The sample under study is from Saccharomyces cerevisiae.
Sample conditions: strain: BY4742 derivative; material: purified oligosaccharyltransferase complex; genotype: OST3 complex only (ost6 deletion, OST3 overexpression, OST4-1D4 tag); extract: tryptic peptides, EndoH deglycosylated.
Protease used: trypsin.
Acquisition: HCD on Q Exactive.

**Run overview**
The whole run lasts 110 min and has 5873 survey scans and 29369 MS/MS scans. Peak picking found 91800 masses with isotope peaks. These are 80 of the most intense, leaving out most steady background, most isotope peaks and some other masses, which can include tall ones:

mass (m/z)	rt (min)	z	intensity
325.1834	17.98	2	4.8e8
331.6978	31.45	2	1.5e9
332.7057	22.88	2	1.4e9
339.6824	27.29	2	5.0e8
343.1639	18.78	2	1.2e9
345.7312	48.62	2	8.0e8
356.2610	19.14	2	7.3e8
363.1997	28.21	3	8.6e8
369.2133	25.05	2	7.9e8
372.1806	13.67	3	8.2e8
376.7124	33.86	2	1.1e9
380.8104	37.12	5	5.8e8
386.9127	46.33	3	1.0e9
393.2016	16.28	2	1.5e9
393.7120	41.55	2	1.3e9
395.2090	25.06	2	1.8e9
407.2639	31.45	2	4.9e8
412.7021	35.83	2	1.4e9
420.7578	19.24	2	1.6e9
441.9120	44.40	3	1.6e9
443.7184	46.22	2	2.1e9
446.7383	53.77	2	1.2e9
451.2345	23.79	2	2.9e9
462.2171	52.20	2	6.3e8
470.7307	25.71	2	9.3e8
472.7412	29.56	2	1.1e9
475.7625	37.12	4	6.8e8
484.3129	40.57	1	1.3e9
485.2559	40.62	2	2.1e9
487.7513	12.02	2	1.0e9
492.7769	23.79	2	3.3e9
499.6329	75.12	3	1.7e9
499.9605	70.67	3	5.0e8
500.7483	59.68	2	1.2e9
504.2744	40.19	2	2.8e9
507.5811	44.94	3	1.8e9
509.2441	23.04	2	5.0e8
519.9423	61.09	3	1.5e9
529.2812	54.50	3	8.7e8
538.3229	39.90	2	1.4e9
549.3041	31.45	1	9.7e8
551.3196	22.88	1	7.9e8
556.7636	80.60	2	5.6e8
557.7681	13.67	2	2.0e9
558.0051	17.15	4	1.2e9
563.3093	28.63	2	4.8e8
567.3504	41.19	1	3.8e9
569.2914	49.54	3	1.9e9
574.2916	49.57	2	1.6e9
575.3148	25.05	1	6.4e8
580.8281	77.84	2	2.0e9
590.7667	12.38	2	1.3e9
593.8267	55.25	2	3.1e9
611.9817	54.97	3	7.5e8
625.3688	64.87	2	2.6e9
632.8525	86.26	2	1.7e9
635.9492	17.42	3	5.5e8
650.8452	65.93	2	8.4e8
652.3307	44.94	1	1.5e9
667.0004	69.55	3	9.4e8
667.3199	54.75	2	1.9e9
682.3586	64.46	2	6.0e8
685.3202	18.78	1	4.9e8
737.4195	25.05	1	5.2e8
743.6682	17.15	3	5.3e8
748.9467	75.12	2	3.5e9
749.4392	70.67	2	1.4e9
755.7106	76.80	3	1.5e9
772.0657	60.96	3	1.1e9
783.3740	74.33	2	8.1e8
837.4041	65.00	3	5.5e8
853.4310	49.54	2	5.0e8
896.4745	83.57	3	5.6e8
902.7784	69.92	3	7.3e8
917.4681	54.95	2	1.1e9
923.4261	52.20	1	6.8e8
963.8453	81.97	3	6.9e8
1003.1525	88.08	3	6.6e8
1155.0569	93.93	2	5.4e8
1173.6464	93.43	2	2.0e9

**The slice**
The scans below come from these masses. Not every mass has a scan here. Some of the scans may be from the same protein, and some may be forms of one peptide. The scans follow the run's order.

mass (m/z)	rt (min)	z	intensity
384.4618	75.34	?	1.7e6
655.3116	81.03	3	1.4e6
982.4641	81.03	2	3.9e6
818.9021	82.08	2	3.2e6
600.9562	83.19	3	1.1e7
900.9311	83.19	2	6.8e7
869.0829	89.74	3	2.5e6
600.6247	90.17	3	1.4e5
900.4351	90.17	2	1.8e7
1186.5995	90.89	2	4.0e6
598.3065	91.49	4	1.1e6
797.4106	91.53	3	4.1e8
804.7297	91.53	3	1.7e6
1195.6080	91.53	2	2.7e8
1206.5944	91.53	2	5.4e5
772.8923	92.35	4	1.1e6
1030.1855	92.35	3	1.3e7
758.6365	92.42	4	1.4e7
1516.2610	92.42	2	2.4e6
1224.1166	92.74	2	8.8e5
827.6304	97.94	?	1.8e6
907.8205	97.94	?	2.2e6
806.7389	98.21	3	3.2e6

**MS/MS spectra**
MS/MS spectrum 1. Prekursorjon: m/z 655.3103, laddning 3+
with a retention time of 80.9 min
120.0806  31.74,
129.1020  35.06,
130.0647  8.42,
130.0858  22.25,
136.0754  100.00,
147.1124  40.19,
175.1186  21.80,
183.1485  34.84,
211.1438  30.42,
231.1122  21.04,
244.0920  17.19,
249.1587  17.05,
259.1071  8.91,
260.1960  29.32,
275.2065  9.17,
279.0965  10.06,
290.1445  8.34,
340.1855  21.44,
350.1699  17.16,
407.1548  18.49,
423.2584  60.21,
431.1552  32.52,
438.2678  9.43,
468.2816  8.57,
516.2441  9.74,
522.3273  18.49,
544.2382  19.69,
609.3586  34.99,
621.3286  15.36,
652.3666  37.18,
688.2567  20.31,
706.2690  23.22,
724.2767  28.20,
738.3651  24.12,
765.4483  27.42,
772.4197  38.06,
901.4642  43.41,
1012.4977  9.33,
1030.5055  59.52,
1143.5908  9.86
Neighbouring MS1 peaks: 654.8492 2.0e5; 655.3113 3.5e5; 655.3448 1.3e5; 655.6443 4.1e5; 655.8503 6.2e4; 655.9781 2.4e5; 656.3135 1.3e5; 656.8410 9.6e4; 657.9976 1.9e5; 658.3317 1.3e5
Fragment assignments:
y1: 147.11
y2: 260.20
y3: 423.26
y4: 522.33
y5: 609.36
y6: 772.42
y7: 901.46
y8: 1030.51
y9: 1143.59
b2: 279.10
b3: 407.15
b6: 724.28
y1-H2O: 129.10
y1-NH3: 130.09
y8-H2O: 1012.50
b6-H2O: 706.27
internal PL-CO: 183.15
internal PL: 211.14
internal DQ: 244.09
internal EPL: 340.19
internal YSV: 350.17
imm. Y: 136.08
Putative peptide: YDQSTEPLEEYSVYLK [99%]
Protein: Dolichyl-diphosphooligosaccharide--protein glycosyltransferase subunit WBP1 (WBP1, P33767)

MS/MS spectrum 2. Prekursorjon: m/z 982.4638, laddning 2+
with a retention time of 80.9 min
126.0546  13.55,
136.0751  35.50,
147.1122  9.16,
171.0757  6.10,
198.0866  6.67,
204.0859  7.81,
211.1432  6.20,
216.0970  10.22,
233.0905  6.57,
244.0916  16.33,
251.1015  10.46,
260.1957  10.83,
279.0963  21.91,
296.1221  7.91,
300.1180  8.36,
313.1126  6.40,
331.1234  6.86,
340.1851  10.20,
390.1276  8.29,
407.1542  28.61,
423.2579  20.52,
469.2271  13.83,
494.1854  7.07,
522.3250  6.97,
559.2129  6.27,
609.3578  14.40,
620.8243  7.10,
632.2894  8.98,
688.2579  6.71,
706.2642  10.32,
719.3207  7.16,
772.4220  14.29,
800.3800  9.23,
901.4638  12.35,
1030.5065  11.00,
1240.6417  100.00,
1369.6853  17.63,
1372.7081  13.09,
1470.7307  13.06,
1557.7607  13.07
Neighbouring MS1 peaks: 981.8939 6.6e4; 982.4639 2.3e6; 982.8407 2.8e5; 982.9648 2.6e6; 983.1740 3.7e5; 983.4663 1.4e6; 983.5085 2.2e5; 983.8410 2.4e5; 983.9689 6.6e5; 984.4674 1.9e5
The same neutral mass as scan 1, at another charge and at about the same time. The peaks in common include that scan's y1, y2, y3, y4, y5, y6, y7 and y8.
Fragment assignments:
y1: 147.11
y2: 260.20
y3: 423.26
y4: 522.33
y5: 609.36
y6: 772.42
y7: 901.46
y8: 1030.51
y10: 1240.64
y10²⁺: 620.82
y11: 1369.69
y12: 1470.73
y13: 1557.76
b2: 279.10
b3: 407.15
b4: 494.19
b3-NH3: 390.13
b6-H2O: 706.26
a2: 251.10
internal QS-H2O: 198.09
internal PL: 211.14
internal QS: 216.10
internal DQ: 244.09
internal DQS-H2O: 313.11
internal DQS: 331.12
internal EPL: 340.19
internal EPLE: 469.23
internal PLEEY: 632.29
internal PLEEYS: 719.32
imm. Y: 136.08
Putative peptide: YDQSTEPLEEYSVYLK [99%]
Protein: Dolichyl-diphosphooligosaccharide--protein glycosyltransferase subunit WBP1 (WBP1, P33767)

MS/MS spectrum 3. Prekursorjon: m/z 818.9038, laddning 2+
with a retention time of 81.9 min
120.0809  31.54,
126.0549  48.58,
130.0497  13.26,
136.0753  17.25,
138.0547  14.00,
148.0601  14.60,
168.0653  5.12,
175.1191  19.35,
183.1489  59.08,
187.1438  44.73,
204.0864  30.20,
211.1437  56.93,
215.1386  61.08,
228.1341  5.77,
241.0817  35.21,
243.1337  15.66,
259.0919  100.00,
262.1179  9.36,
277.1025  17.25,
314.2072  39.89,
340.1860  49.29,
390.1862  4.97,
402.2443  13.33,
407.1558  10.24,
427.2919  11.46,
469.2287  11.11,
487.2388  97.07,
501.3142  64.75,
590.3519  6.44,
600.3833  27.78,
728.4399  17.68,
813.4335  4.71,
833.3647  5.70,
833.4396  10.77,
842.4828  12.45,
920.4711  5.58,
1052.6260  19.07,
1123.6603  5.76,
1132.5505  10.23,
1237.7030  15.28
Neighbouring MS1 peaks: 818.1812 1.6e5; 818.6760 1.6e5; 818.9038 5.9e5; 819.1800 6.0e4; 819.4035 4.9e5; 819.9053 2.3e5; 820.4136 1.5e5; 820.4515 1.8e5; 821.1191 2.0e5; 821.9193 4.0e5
Fragment assignments:
y1: 148.06
y2: 277.10
y3: 390.19
y4: 487.24
b2: 215.14
b3: 314.21
b4: 427.29
b5: 590.35
b7: 833.44
b8: 920.47
y1-H2O: 130.05
y2-H2O: 259.09
y4-H2O: 469.23
b10-H2O: 1132.55
a2: 187.14
internal PL-CO: 183.15
internal PL: 211.14
internal LE: 243.13
internal EPL: 340.19
internal YDQ: 407.16
imm. Y: 136.08
Putative peptide: TLVLYDQSTEPLEE [99%]
Protein: Dolichyl-diphosphooligosaccharide--protein glycosyltransferase subunit WBP1 (WBP1, P33767)

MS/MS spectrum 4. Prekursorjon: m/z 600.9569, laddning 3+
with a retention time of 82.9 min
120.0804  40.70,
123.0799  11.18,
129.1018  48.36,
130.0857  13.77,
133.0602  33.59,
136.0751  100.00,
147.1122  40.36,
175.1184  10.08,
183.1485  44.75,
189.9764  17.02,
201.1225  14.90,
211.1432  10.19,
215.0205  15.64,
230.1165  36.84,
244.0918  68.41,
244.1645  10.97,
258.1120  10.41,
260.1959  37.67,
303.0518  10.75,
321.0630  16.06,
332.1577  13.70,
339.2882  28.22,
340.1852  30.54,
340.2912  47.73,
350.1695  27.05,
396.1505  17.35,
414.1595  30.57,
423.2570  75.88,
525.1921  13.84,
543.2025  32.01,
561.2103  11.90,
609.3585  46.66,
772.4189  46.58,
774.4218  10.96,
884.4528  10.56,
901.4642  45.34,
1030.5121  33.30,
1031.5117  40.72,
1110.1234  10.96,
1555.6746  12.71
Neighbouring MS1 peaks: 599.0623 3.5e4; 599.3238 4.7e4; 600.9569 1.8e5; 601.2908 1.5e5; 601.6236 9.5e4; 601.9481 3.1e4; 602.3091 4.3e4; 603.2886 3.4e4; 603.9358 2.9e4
Against scan 1, the neutral mass is about 163.06 Da lighter. The peaks in common include that scan's y1, y2, y3, y5, y6, y7 and y8. Moved by the same mass: that scan's b3 to 244.09 (b2 here), b6 to 561.21 (b5 here).
Fragment assignments:
y1: 147.11
y2: 260.20
y3: 423.26
y5: 609.36
y6: 772.42
y7: 901.46
y8: 1030.51
b2: 244.09
b5: 561.21
y1-H2O: 129.10
y1-NH3: 130.09
b4-H2O: 414.16
b5-H2O: 543.20
internal PL-CO: 183.15
internal PL: 211.14
internal YSV-H2O: 332.16
internal EPL: 340.19
internal YSV: 350.17
imm. Y: 136.08
y8 iso1: 1031.51
Putative peptide: DQSTEPLEEYSVYLK [99%]
Protein: Dolichyl-diphosphooligosaccharide--protein glycosyltransferase subunit WBP1 (WBP1, P33767)

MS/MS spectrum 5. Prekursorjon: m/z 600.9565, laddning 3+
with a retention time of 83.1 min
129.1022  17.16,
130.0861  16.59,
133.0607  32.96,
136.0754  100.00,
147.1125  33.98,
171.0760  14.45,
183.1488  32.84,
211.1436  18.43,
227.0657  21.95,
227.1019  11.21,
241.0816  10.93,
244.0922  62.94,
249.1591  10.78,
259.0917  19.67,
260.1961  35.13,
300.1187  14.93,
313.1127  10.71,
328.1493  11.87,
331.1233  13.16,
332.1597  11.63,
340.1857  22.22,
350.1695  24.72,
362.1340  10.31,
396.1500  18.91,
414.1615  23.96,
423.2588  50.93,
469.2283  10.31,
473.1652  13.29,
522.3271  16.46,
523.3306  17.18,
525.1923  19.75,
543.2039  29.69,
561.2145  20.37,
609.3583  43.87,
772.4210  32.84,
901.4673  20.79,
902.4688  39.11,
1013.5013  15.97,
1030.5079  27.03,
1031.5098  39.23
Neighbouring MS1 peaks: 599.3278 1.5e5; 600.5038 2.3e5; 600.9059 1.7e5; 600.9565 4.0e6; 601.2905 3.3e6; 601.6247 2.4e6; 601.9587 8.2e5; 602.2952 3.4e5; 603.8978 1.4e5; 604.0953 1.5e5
The same precursor as scan 4 and at about the same time. Recurring here: that scan's b5, y1, y2, y3, y5, y6, y7 and y8.
Fragment assignments:
y1: 147.11
y2: 260.20
y3: 423.26
y4: 522.33
y5: 609.36
y6: 772.42
y7: 901.47
y8: 1030.51
b2: 244.09
b3: 331.12
b5: 561.21
y1-H2O: 129.10
y1-NH3: 130.09
b2-NH3: 227.07
b3-H2O: 313.11
b4-H2O: 414.16
b5-H2O: 543.20
internal PL-CO: 183.15
internal PL: 211.14
internal EP: 227.10
internal EE-H2O: 241.08
internal EE: 259.09
internal TEP: 328.15
internal YSV-H2O: 332.16
internal EPL: 340.19
internal YSV: 350.17
internal EPLE: 469.23
imm. Y: 136.08
Putative peptide: DQSTEPLEEYSVYLK [99%]
Protein: Dolichyl-diphosphooligosaccharide--protein glycosyltransferase subunit WBP1 (WBP1, P33767)

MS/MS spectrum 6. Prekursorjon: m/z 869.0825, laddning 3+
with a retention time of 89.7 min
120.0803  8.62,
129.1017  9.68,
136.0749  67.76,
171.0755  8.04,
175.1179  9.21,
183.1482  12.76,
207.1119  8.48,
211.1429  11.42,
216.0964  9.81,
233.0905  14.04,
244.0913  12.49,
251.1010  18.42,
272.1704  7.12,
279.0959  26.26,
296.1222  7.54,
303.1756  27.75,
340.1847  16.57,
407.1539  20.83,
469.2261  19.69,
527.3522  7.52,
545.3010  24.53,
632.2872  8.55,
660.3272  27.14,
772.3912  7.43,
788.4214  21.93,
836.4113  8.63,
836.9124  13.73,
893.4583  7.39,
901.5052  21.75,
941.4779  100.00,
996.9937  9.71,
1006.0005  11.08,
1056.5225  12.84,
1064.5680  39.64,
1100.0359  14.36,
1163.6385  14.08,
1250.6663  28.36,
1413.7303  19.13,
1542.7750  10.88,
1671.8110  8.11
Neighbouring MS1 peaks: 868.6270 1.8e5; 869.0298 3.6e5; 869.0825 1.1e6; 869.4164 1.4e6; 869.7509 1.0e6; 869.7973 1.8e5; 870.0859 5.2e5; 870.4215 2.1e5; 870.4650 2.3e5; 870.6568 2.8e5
Compared with scan 2, this peptide measures about 641.31 Da heavier. Recurring here: scan 2's b2 and b3. Shifted by that mass: scan 2's y1 to 788.42 (y6 here), y2 to 901.51 (y7 here), y3 to 1064.57 (y8 here), y4 to 1163.64 (y9 here), y5 to 1250.67 (y10 here).
Fragment assignments:
y1: 175.12
y2: 303.18
y4: 545.30
y5: 660.33
y6: 788.42
y7: 901.51
y8: 1064.57
y9: 1163.64
y10: 1250.67
y11: 1413.73
y12: 1542.78
y13: 1671.81
y13²⁺: 836.41
y15²⁺: 941.48
y16²⁺: 1006.00
y17²⁺: 1056.52
y18²⁺: 1100.04
b2: 279.10
b3: 407.15
y16-H2O²⁺: 996.99
a2: 251.10
internal PL-CO: 183.15
internal PL: 211.14
internal QS: 216.10
internal DQ: 244.09
internal EPL: 340.18
internal EPLE: 469.23
internal PLEEY: 632.29
imm. Y: 136.07
y13²⁺ iso1: 836.91
Putative peptide: YDQSTEPLEEYSVYLKDLEQR [99%]
Protein: Dolichyl-diphosphooligosaccharide--protein glycosyltransferase subunit WBP1 (WBP1, P33767)

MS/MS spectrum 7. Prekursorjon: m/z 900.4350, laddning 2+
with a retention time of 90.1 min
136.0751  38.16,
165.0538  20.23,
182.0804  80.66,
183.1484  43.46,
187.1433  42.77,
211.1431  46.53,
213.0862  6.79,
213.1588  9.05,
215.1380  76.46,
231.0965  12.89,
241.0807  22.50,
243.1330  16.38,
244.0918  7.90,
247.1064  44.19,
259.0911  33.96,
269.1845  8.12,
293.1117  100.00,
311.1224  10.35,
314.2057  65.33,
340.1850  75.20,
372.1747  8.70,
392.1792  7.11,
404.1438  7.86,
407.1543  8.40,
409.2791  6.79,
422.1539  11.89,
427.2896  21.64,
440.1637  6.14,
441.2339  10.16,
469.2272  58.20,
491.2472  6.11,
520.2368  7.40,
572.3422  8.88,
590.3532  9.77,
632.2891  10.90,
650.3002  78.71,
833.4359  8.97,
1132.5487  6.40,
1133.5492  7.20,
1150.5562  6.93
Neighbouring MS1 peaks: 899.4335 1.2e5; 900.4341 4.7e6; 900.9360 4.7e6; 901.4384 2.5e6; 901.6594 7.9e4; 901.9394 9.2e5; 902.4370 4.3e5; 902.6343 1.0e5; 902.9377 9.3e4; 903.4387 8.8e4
Against scan 3, the neutral mass is about 163.06 Da heavier. The peaks in common include scan 3's b2, b3, b4, b5 and b7. Moved by the same mass: scan 3's y1 to 311.12 (y2 here), y2 to 440.16 (y3 here), y4 to 650.30 (y5 here).
Fragment assignments:
y1: 182.08
y2: 311.12
y3: 440.16
y5: 650.30
b2: 215.14
b3: 314.21
b4: 427.29
b5: 590.35
b7: 833.44
b10: 1150.56
y2-H2O: 293.11
y3-H2O: 422.15
y5-H2O: 632.29
b4-H2O: 409.28
b5-H2O: 572.34
b10-H2O: 1132.55
a2: 187.14
internal PL-CO: 183.15
internal PL: 211.14
internal TE-H2O: 213.09
internal LV: 213.16
internal TE: 231.10
internal EE-H2O: 241.08
internal LE: 243.13
internal DQ: 244.09
internal EE: 259.09
internal EPL: 340.19
internal LEE: 372.17
internal LYD: 392.18
internal YDQ: 407.15
internal TEPL: 441.23
internal EPLE: 469.23
internal VLYD: 491.25
internal LYDQ: 520.24
imm. Y: 136.08
b10-H2O iso1: 1133.55
Putative peptide: TLVLYDQSTEPLEEY [99%]
Protein: Dolichyl-diphosphooligosaccharide--protein glycosyltransferase subunit WBP1 (WBP1, P33767)

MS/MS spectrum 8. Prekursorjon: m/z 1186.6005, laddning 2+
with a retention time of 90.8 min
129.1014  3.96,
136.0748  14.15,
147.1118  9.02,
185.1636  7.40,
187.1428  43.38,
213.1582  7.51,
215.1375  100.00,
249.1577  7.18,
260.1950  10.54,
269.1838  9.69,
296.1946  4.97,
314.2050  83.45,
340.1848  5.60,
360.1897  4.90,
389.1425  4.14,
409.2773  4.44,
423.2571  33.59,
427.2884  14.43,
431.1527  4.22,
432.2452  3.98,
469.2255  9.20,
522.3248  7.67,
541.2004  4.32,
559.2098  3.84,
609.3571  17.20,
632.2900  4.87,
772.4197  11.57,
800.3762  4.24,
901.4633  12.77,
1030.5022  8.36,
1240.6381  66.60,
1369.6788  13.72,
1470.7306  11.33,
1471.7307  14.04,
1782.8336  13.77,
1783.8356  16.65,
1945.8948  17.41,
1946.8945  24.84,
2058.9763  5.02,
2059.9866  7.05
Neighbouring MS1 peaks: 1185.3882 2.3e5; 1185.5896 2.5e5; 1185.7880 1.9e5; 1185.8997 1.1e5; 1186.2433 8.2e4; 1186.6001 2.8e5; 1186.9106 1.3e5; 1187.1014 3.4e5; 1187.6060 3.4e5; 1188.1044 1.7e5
Relative to scan 2, the neutral mass is about 408.27 Da heavier. The peaks in common include that scan's y4, y5, y6, y7, y8, y10, y11 and y12.
Fragment assignments:
y1: 147.11
y2: 260.20
y3: 423.26
y4: 522.32
y5: 609.36
y6: 772.42
y7: 901.46
y8: 1030.50
y10: 1240.64
y11: 1369.68
y12: 1470.73
y15: 1782.83
y16: 1945.89
y17: 2058.98
b2: 215.14
b3: 314.21
b4: 427.29
b13: 1471.73
y1-H2O: 129.10
b3-H2O: 296.19
b4-H2O: 409.28
a2: 187.14
internal LV-CO: 185.16
internal LV: 213.16
internal EPL: 340.18
internal YD(-18.01)Q: 389.14
internal EPLE: 469.23
internal PLEEY: 632.29
imm. Y: 136.07
y15 iso1: 1783.84
y16 iso1: 1946.89
y17 iso1: 2059.99
Putative peptide: TLVLYD(-18.01)QSTEPLEEYSVYLK [80%]; alternatively TLVLYDQS(-18.01)TEPLEEYSVYLK [10%]
Protein: Dolichyl-diphosphooligosaccharide--protein glycosyltransferase subunit WBP1 (WBP1, P33767)

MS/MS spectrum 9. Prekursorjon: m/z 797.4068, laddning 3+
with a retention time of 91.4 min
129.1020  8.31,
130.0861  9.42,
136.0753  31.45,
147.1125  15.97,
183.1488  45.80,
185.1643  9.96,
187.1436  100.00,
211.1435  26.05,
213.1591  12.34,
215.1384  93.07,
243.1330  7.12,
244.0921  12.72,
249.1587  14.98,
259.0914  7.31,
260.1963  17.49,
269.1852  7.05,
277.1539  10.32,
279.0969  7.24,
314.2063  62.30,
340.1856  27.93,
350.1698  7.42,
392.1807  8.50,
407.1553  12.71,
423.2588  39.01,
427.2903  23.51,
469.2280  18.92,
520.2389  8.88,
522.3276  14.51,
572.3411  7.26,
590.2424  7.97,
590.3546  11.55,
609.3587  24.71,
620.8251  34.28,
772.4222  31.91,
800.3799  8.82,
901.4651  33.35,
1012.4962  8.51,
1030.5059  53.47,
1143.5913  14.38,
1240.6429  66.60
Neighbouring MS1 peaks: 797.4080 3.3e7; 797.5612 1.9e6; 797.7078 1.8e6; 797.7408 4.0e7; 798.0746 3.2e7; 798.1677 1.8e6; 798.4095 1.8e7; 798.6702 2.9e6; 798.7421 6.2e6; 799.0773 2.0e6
Compared with scan 2, this peptide measures about 426.29 Da heavier. The peaks in common include that scan's y3, y4, y5, y6, y7, y8, y10 and y10²⁺.
Fragment assignments:
y1: 147.11
y2: 260.20
y3: 423.26
y4: 522.33
y5: 609.36
y6: 772.42
y7: 901.47
y8: 1030.51
y9: 1143.59
y10: 1240.64
y10²⁺: 620.83
b2: 215.14
b3: 314.21
b4: 427.29
b5: 590.35
y1-H2O: 129.10
y1-NH3: 130.09
y8-H2O: 1012.50
b5-H2O: 572.34
a2: 187.14
internal PL-CO: 183.15
internal LV-CO: 185.16
internal PL: 211.14
internal LV: 213.16
internal LE: 243.13
internal DQ: 244.09
internal LY-CO: 249.16
internal EE: 259.09
internal LY: 277.15
internal YD: 279.10
internal EPL: 340.19
internal YSV: 350.17
internal LYD: 392.18
internal YDQ: 407.16
internal EPLE: 469.23
internal LYDQ: 520.24
imm. Y: 136.08
Putative peptide: TLVLYDQSTEPLEEYSVYLK [99%]
Protein: Dolichyl-diphosphooligosaccharide--protein glycosyltransferase subunit WBP1 (WBP1, P33767)

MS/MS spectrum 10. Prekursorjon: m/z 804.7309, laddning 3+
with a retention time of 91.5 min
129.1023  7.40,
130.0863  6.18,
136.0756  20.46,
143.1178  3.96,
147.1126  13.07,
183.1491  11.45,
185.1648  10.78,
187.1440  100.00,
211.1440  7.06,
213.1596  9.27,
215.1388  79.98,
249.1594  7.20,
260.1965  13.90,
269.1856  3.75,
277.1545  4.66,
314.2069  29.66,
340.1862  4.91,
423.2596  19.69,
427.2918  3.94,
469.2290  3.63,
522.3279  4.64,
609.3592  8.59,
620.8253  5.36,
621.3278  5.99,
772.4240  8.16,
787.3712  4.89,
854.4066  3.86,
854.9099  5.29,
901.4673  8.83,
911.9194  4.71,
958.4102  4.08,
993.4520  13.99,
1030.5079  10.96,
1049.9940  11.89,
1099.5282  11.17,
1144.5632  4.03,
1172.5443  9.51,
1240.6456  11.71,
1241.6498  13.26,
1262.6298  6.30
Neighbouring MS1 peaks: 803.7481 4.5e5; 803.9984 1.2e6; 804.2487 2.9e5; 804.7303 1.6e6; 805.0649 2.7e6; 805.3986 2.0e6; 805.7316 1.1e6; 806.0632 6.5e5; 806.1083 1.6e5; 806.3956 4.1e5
Relative to scan 9, this peptide measures about 21.97 Da heavier. Shared peaks include scan 9's y3, y4, y5, y6, y7, y8, y10 and y10²⁺.
Fragment assignments:
y1: 147.11
y2: 260.20
y3: 423.26
y4: 522.33
y5: 609.36
y6: 772.42
y7: 901.47
y8: 1030.51
y10: 1240.65
y10²⁺: 620.83
y14²⁺: 854.41
y15²⁺: 911.92
y16²⁺: 993.45
y17²⁺: 1049.99
y18²⁺: 1099.53
b2: 215.14
b3: 314.21
b4: 427.29
b10: 1172.54
y1-H2O: 129.10
y1-NH3: 130.09
a2: 187.14
internal PL-CO: 183.15
internal LV-CO: 185.16
internal PL: 211.14
internal LV: 213.16
internal LY-CO: 249.16
internal LY: 277.15
internal PLE: 340.19
internal PLEE: 469.23
imm. Y: 136.08
y10²⁺ iso1: 621.33
y14²⁺ iso1: 854.91
y10 iso1: 1241.65
Putative peptide: TLVLYDQSTEPLEEYSVYLK with a sodium ion in place of a proton (+21.982 Da); the site is not settled [90%]
Protein: Dolichyl-diphosphooligosaccharide--protein glycosyltransferase subunit WBP1 (WBP1, P33767)

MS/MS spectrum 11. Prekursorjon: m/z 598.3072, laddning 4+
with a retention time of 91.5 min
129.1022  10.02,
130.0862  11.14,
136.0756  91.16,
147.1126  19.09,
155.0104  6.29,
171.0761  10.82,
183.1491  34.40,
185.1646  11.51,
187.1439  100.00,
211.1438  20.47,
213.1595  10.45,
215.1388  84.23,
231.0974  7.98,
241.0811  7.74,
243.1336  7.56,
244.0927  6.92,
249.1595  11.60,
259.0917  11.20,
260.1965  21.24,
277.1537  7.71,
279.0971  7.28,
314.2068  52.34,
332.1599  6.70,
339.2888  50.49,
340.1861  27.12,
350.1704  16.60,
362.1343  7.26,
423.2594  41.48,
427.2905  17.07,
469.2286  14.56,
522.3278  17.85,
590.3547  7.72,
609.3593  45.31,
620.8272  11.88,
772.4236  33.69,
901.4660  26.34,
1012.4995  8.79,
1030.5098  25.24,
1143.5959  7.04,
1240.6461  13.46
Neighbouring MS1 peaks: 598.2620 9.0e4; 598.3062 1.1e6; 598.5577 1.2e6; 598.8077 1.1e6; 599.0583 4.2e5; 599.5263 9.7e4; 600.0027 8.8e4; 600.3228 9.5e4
Same neutral mass as scan 9, at another charge and at about the same time. Recurring here: that scan's y4, y5, y6, y7, y8, y9, y10 and y10²⁺.
Fragment assignments:
y1: 147.11
y2: 260.20
y3: 423.26
y4: 522.33
y5: 609.36
y6: 772.42
y7: 901.47
y8: 1030.51
y9: 1143.60
y10: 1240.65
y10²⁺: 620.83
b2: 215.14
b3: 314.21
b4: 427.29
b5: 590.35
y1-H2O: 129.10
y1-NH3: 130.09
y8-H2O: 1012.50
a2: 187.14
internal PL-CO: 183.15
internal LV-CO: 185.16
internal PL: 211.14
internal LV: 213.16
internal TE: 231.10
internal EE-H2O: 241.08
internal LE: 243.13
internal DQ: 244.09
internal LY-CO: 249.16
internal EE: 259.09
internal LY: 277.15
internal YD: 279.10
internal YSV-H2O: 332.16
internal EPL: 340.19
internal YSV: 350.17
internal EPLE: 469.23
imm. Y: 136.08
Putative peptide: TLVLYDQSTEPLEEYSVYLK [99%]
Protein: Dolichyl-diphosphooligosaccharide--protein glycosyltransferase subunit WBP1 (WBP1, P33767)

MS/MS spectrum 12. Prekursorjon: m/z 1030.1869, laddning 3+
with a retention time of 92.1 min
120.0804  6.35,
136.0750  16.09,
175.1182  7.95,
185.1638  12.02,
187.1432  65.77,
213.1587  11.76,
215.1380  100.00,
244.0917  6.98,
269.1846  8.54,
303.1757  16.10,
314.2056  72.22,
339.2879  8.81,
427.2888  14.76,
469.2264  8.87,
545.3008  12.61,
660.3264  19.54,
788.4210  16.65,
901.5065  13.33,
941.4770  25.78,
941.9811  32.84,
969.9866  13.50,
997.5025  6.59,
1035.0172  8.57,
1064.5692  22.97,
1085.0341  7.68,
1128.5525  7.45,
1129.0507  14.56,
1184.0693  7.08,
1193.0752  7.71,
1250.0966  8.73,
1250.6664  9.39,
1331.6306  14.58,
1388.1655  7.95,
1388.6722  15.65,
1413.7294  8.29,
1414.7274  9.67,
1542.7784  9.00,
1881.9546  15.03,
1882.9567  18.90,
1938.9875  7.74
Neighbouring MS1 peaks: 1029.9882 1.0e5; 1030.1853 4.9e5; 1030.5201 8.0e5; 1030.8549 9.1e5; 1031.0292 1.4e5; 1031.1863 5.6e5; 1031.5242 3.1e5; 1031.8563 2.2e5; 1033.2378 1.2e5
Compared with scan 6, this peptide measures about 483.31 Da heavier. Recurring here: that scan's y5, y6, y7, y8, y10, y11, y12 and y15²⁺.
Fragment assignments:
y1: 175.12
y2: 303.18
y4: 545.30
y5: 660.33
y6: 788.42
y7: 901.51
y8: 1064.57
y10: 1250.67
y11: 1413.73
y12: 1542.78
y15: 1881.95
y15²⁺: 941.48
y17²⁺: 1085.03
y18²⁺: 1128.55
y20²⁺: 1250.10
y21²⁺: 1331.63
y22²⁺: 1388.17
b2: 215.14
b3: 314.21
b4: 427.29
y19-NH3²⁺: 1184.07
a2: 187.14
internal LV-CO: 185.16
internal LV: 213.16
internal DQ: 244.09
internal PLEE: 469.23
imm. Y: 136.08
y15²⁺ iso1: 941.98
y18²⁺ iso1: 1129.05
y22²⁺ iso1: 1388.67
y11 iso1: 1414.73
y15 iso1: 1882.96
Putative peptide: TLVLYDQSTE(+57.02)PLEEYSVYLKDLEQR [55%]; alternatively TLVLYDQSTEPLE(+57.02)EYSVYLKDLEQR [15%]
Protein: Dolichyl-diphosphooligosaccharide--protein glycosyltransferase subunit WBP1 (WBP1, P33767), if the peptide is right

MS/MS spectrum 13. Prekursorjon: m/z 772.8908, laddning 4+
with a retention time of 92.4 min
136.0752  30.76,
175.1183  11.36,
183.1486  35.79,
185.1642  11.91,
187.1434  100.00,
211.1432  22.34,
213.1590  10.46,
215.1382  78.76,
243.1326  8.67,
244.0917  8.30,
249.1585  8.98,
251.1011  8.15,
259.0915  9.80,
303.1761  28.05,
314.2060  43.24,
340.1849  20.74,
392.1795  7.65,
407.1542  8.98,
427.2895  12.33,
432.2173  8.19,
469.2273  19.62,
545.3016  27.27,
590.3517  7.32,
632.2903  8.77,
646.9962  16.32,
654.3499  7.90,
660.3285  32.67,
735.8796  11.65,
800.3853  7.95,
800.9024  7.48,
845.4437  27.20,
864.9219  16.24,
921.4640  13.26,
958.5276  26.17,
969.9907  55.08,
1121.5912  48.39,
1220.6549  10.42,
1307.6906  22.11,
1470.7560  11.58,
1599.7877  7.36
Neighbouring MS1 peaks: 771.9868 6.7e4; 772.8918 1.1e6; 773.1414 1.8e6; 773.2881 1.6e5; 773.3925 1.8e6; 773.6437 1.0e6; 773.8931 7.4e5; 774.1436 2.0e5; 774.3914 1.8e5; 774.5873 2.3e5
Compared with scan 6, the neutral mass is about 483.31 Da heavier. The peaks in common include scan 6's y1, y2, y4 and y5.
Fragment assignments:
y1: 175.12
y2: 303.18
y3: 432.22
y4: 545.30
y5: 660.33
y6: 845.44
y7: 958.53
y8: 1121.59
y9: 1220.65
y10: 1307.69
y10²⁺: 654.35
y11: 1470.76
y11²⁺: 735.88
y12: 1599.79
y13²⁺: 864.92
y14²⁺: 921.46
y15²⁺: 969.99
y15³⁺: 647.00
b2: 215.14
b3: 314.21
b4: 427.29
b5: 590.35
a2: 187.14
internal PL-CO: 183.15
internal LV-CO: 185.16
internal PL: 211.14
internal LV: 213.16
internal LE: 243.13
internal DQ: 244.09
internal YS: 251.10
internal EE: 259.09
internal EPL: 340.18
internal LYD: 392.18
internal YDQ: 407.15
internal EPLE: 469.23
internal PLEEY: 632.29
imm. Y: 136.08
Putative peptide: TLVLYDQSTEPLEEYSVYLK(+57.02)DLEQR [90%]
Protein: Dolichyl-diphosphooligosaccharide--protein glycosyltransferase subunit WBP1 (WBP1, P33767)

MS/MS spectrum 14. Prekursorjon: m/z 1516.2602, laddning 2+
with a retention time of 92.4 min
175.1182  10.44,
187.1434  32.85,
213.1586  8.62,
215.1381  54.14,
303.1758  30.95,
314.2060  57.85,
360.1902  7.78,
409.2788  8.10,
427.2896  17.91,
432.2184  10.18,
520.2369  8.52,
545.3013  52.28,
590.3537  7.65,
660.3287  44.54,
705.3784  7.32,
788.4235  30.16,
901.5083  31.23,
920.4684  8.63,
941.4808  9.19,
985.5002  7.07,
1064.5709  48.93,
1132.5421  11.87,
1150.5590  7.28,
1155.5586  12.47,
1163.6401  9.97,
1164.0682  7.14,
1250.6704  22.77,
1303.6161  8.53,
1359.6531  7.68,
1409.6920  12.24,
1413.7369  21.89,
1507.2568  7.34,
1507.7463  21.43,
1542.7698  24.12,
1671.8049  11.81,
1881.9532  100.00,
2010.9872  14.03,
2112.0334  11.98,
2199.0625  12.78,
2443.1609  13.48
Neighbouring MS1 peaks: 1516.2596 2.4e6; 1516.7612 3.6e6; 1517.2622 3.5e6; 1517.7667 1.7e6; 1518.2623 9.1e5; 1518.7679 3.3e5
Relative to scan 13, the neutral mass is about 57.03 Da lighter. Shared peaks include that scan's b3, b4, b5, y1, y2, y3, y4 and y5. Moved by the same mass: that scan's y6 to 788.42, y7 to 901.51, y8 to 1064.57, y9 to 1163.64, y10 to 1250.67.
Fragment assignments:
y1: 175.12
y2: 303.18
y3: 432.22
y4: 545.30
y5: 660.33
y6: 788.42
y7: 901.51
y8: 1064.57
y9: 1163.64
y10: 1250.67
y11: 1413.74
y12: 1542.77
y13: 1671.80
y15: 1881.95
y15²⁺: 941.48
y16: 2010.99
y17: 2112.03
y18: 2199.06
y19²⁺: 1164.07
y22²⁺: 1359.65
b2: 215.14
b3: 314.21
b4: 427.29
b5: 590.35
b6: 705.38
b8: 920.47
b10: 1150.56
y19-NH3²⁺: 1155.56
b4-H2O: 409.28
b10-H2O: 1132.54
a2: 187.14
precursor-H2O²⁺: 1507.26
precursor-NH3²⁺: 1507.75
internal LV: 213.16
internal LYDQ: 520.24
Putative peptide: TLVLYDQSTEPLEEYSVYLKDLEQR [99%]
Protein: Dolichyl-diphosphooligosaccharide--protein glycosyltransferase subunit WBP1 (WBP1, P33767)

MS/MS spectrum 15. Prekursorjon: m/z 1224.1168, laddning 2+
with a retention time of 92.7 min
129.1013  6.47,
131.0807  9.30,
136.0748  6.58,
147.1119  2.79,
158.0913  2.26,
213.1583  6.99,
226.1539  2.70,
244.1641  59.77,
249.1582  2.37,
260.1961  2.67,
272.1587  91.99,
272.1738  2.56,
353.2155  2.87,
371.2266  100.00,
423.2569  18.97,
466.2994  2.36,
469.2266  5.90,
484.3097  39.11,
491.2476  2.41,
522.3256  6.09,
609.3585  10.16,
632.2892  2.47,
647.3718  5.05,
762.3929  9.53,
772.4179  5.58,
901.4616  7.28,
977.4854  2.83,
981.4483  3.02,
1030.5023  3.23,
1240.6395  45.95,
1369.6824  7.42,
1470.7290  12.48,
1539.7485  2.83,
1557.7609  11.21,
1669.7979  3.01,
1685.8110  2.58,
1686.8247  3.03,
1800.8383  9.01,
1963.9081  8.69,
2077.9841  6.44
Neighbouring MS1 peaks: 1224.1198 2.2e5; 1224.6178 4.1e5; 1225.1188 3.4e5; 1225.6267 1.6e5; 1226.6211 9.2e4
Against scan 11, this peptide measures about 57.02 Da heavier. The peaks in common include scan 11's y2, y3, y4, y5, y6, y7, y8 and y10. Shifted by that mass: that scan's b2 to 272.16, b3 to 371.23, b4 to 484.31, b5 to 647.37.
Fragment assignments:
y1: 147.11
y2: 260.20
y3: 423.26
y4: 522.33
y5: 609.36
y6: 772.42
y7: 901.46
y8: 1030.50
y10: 1240.64
y11: 1369.68
y12: 1470.73
y13: 1557.76
y14: 1685.81
y15: 1800.84
y16: 1963.91
b2: 272.16
b3: 371.23
b4: 484.31
b5: 647.37
b6: 762.39
b8: 977.49
y1-H2O: 129.10
y13-H2O: 1539.75
b3-H2O: 353.22
b4-H2O: 466.30
a1: 131.08
a2: 244.16
internal LV: 213.16
internal EPLE: 469.23
internal VLYD: 491.25
internal PLEEY: 632.29
imm. Y: 136.07
y14 iso1: 1686.82
Putative peptide: (+57.02)-TLVLYDQSTEPLEEYSVYLK [70%]
Protein: Dolichyl-diphosphooligosaccharide--protein glycosyltransferase subunit WBP1 (WBP1, P33767), if the peptide is right

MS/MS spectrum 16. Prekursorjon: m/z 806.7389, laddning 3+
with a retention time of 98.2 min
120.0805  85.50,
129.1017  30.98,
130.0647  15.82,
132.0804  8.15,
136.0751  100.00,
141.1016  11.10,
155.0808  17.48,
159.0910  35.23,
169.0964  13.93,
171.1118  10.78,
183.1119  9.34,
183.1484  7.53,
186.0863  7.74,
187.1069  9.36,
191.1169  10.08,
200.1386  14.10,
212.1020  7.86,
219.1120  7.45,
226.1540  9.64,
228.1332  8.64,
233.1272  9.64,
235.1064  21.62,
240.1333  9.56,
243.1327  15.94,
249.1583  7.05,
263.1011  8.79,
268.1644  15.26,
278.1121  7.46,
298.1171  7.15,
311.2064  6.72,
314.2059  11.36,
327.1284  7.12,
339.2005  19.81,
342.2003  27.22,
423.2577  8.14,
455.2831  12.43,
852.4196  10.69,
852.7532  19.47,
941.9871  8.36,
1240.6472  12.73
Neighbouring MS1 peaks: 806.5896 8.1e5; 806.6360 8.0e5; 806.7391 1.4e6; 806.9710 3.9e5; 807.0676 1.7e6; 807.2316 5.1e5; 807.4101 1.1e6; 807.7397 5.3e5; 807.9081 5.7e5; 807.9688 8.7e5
Fragment assignments:
y3: 423.26
y10: 1240.65
b2: 243.13
b3: 342.20
b4: 455.28
y1-H2O: 129.10
a3: 314.21
imm. Y: 136.08
Putative peptide: (+27.99)-TLVLYDQSTEPLEEYSVYLK [30%]; alternatively T(+27.99)LVLYDQSTEPLEEYSVYLK [10%]
Protein: Dolichyl-diphosphooligosaccharide--protein glycosyltransferase subunit WBP1 (WBP1, P33767), if the peptide is right

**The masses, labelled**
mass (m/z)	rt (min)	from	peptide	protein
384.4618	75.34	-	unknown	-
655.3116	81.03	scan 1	YDQSTEPLEEYSVYLK	WBP1
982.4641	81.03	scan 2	YDQSTEPLEEYSVYLK	WBP1
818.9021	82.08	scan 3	TLVLYDQSTEPLEE	WBP1
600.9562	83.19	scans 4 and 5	DQSTEPLEEYSVYLK	WBP1
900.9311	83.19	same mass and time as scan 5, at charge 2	DQSTEPLEEYSVYLK	WBP1
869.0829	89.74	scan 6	YDQSTEPLEEYSVYLKDLEQR	WBP1
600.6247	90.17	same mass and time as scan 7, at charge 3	TLVLYDQSTEPLEEY	WBP1
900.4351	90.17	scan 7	TLVLYDQSTEPLEEY	WBP1
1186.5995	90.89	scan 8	TLVLYD(-18.01)QSTEPLEEYSVYLK (site uncertain)	WBP1
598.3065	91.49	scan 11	TLVLYDQSTEPLEEYSVYLK	WBP1
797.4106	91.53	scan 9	TLVLYDQSTEPLEEYSVYLK	WBP1
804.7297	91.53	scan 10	TLVLYDQSTEPLEEYSVYLK plus a sodium ion in place of a proton (+21.982 Da), site not determined	WBP1
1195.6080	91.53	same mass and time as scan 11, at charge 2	TLVLYDQSTEPLEEYSVYLK	WBP1
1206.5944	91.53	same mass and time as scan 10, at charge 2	TLVLYDQSTEPLEEYSVYLK, carrying a sodium ion in place of a proton (+21.982 Da) at an undetermined site	WBP1
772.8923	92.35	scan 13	TLVLYDQSTEPLEEYSVYLK(+57.02)DLEQR	WBP1
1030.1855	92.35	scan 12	TLVLYDQSTE(+57.02)PLEEYSVYLKDLEQR (uncertain)	WBP1, if the peptide is right
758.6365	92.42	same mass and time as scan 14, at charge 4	TLVLYDQSTEPLEEYSVYLKDLEQR	WBP1
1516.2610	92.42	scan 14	TLVLYDQSTEPLEEYSVYLKDLEQR	WBP1
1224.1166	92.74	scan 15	(+57.02)-TLVLYDQSTEPLEEYSVYLK (uncertain)	WBP1, if the peptide is right
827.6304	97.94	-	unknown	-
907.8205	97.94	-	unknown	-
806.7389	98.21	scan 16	(+27.99)-TLVLYDQSTEPLEEYSVYLK (only a guess)	WBP1, if the peptide is right

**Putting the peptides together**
- Scans 1, 2, 3, 4, 5, 6, 7, 8, 9, 10, 11, 13 and 14: 7 peptides of Dolichyl-diphosphooligosaccharide--protein glycosyltransferase subunit WBP1 (WBP1, P33767). These scans cover residues 26-50 of its 430 residues. Scans 12, 15 and 16 may belong here too.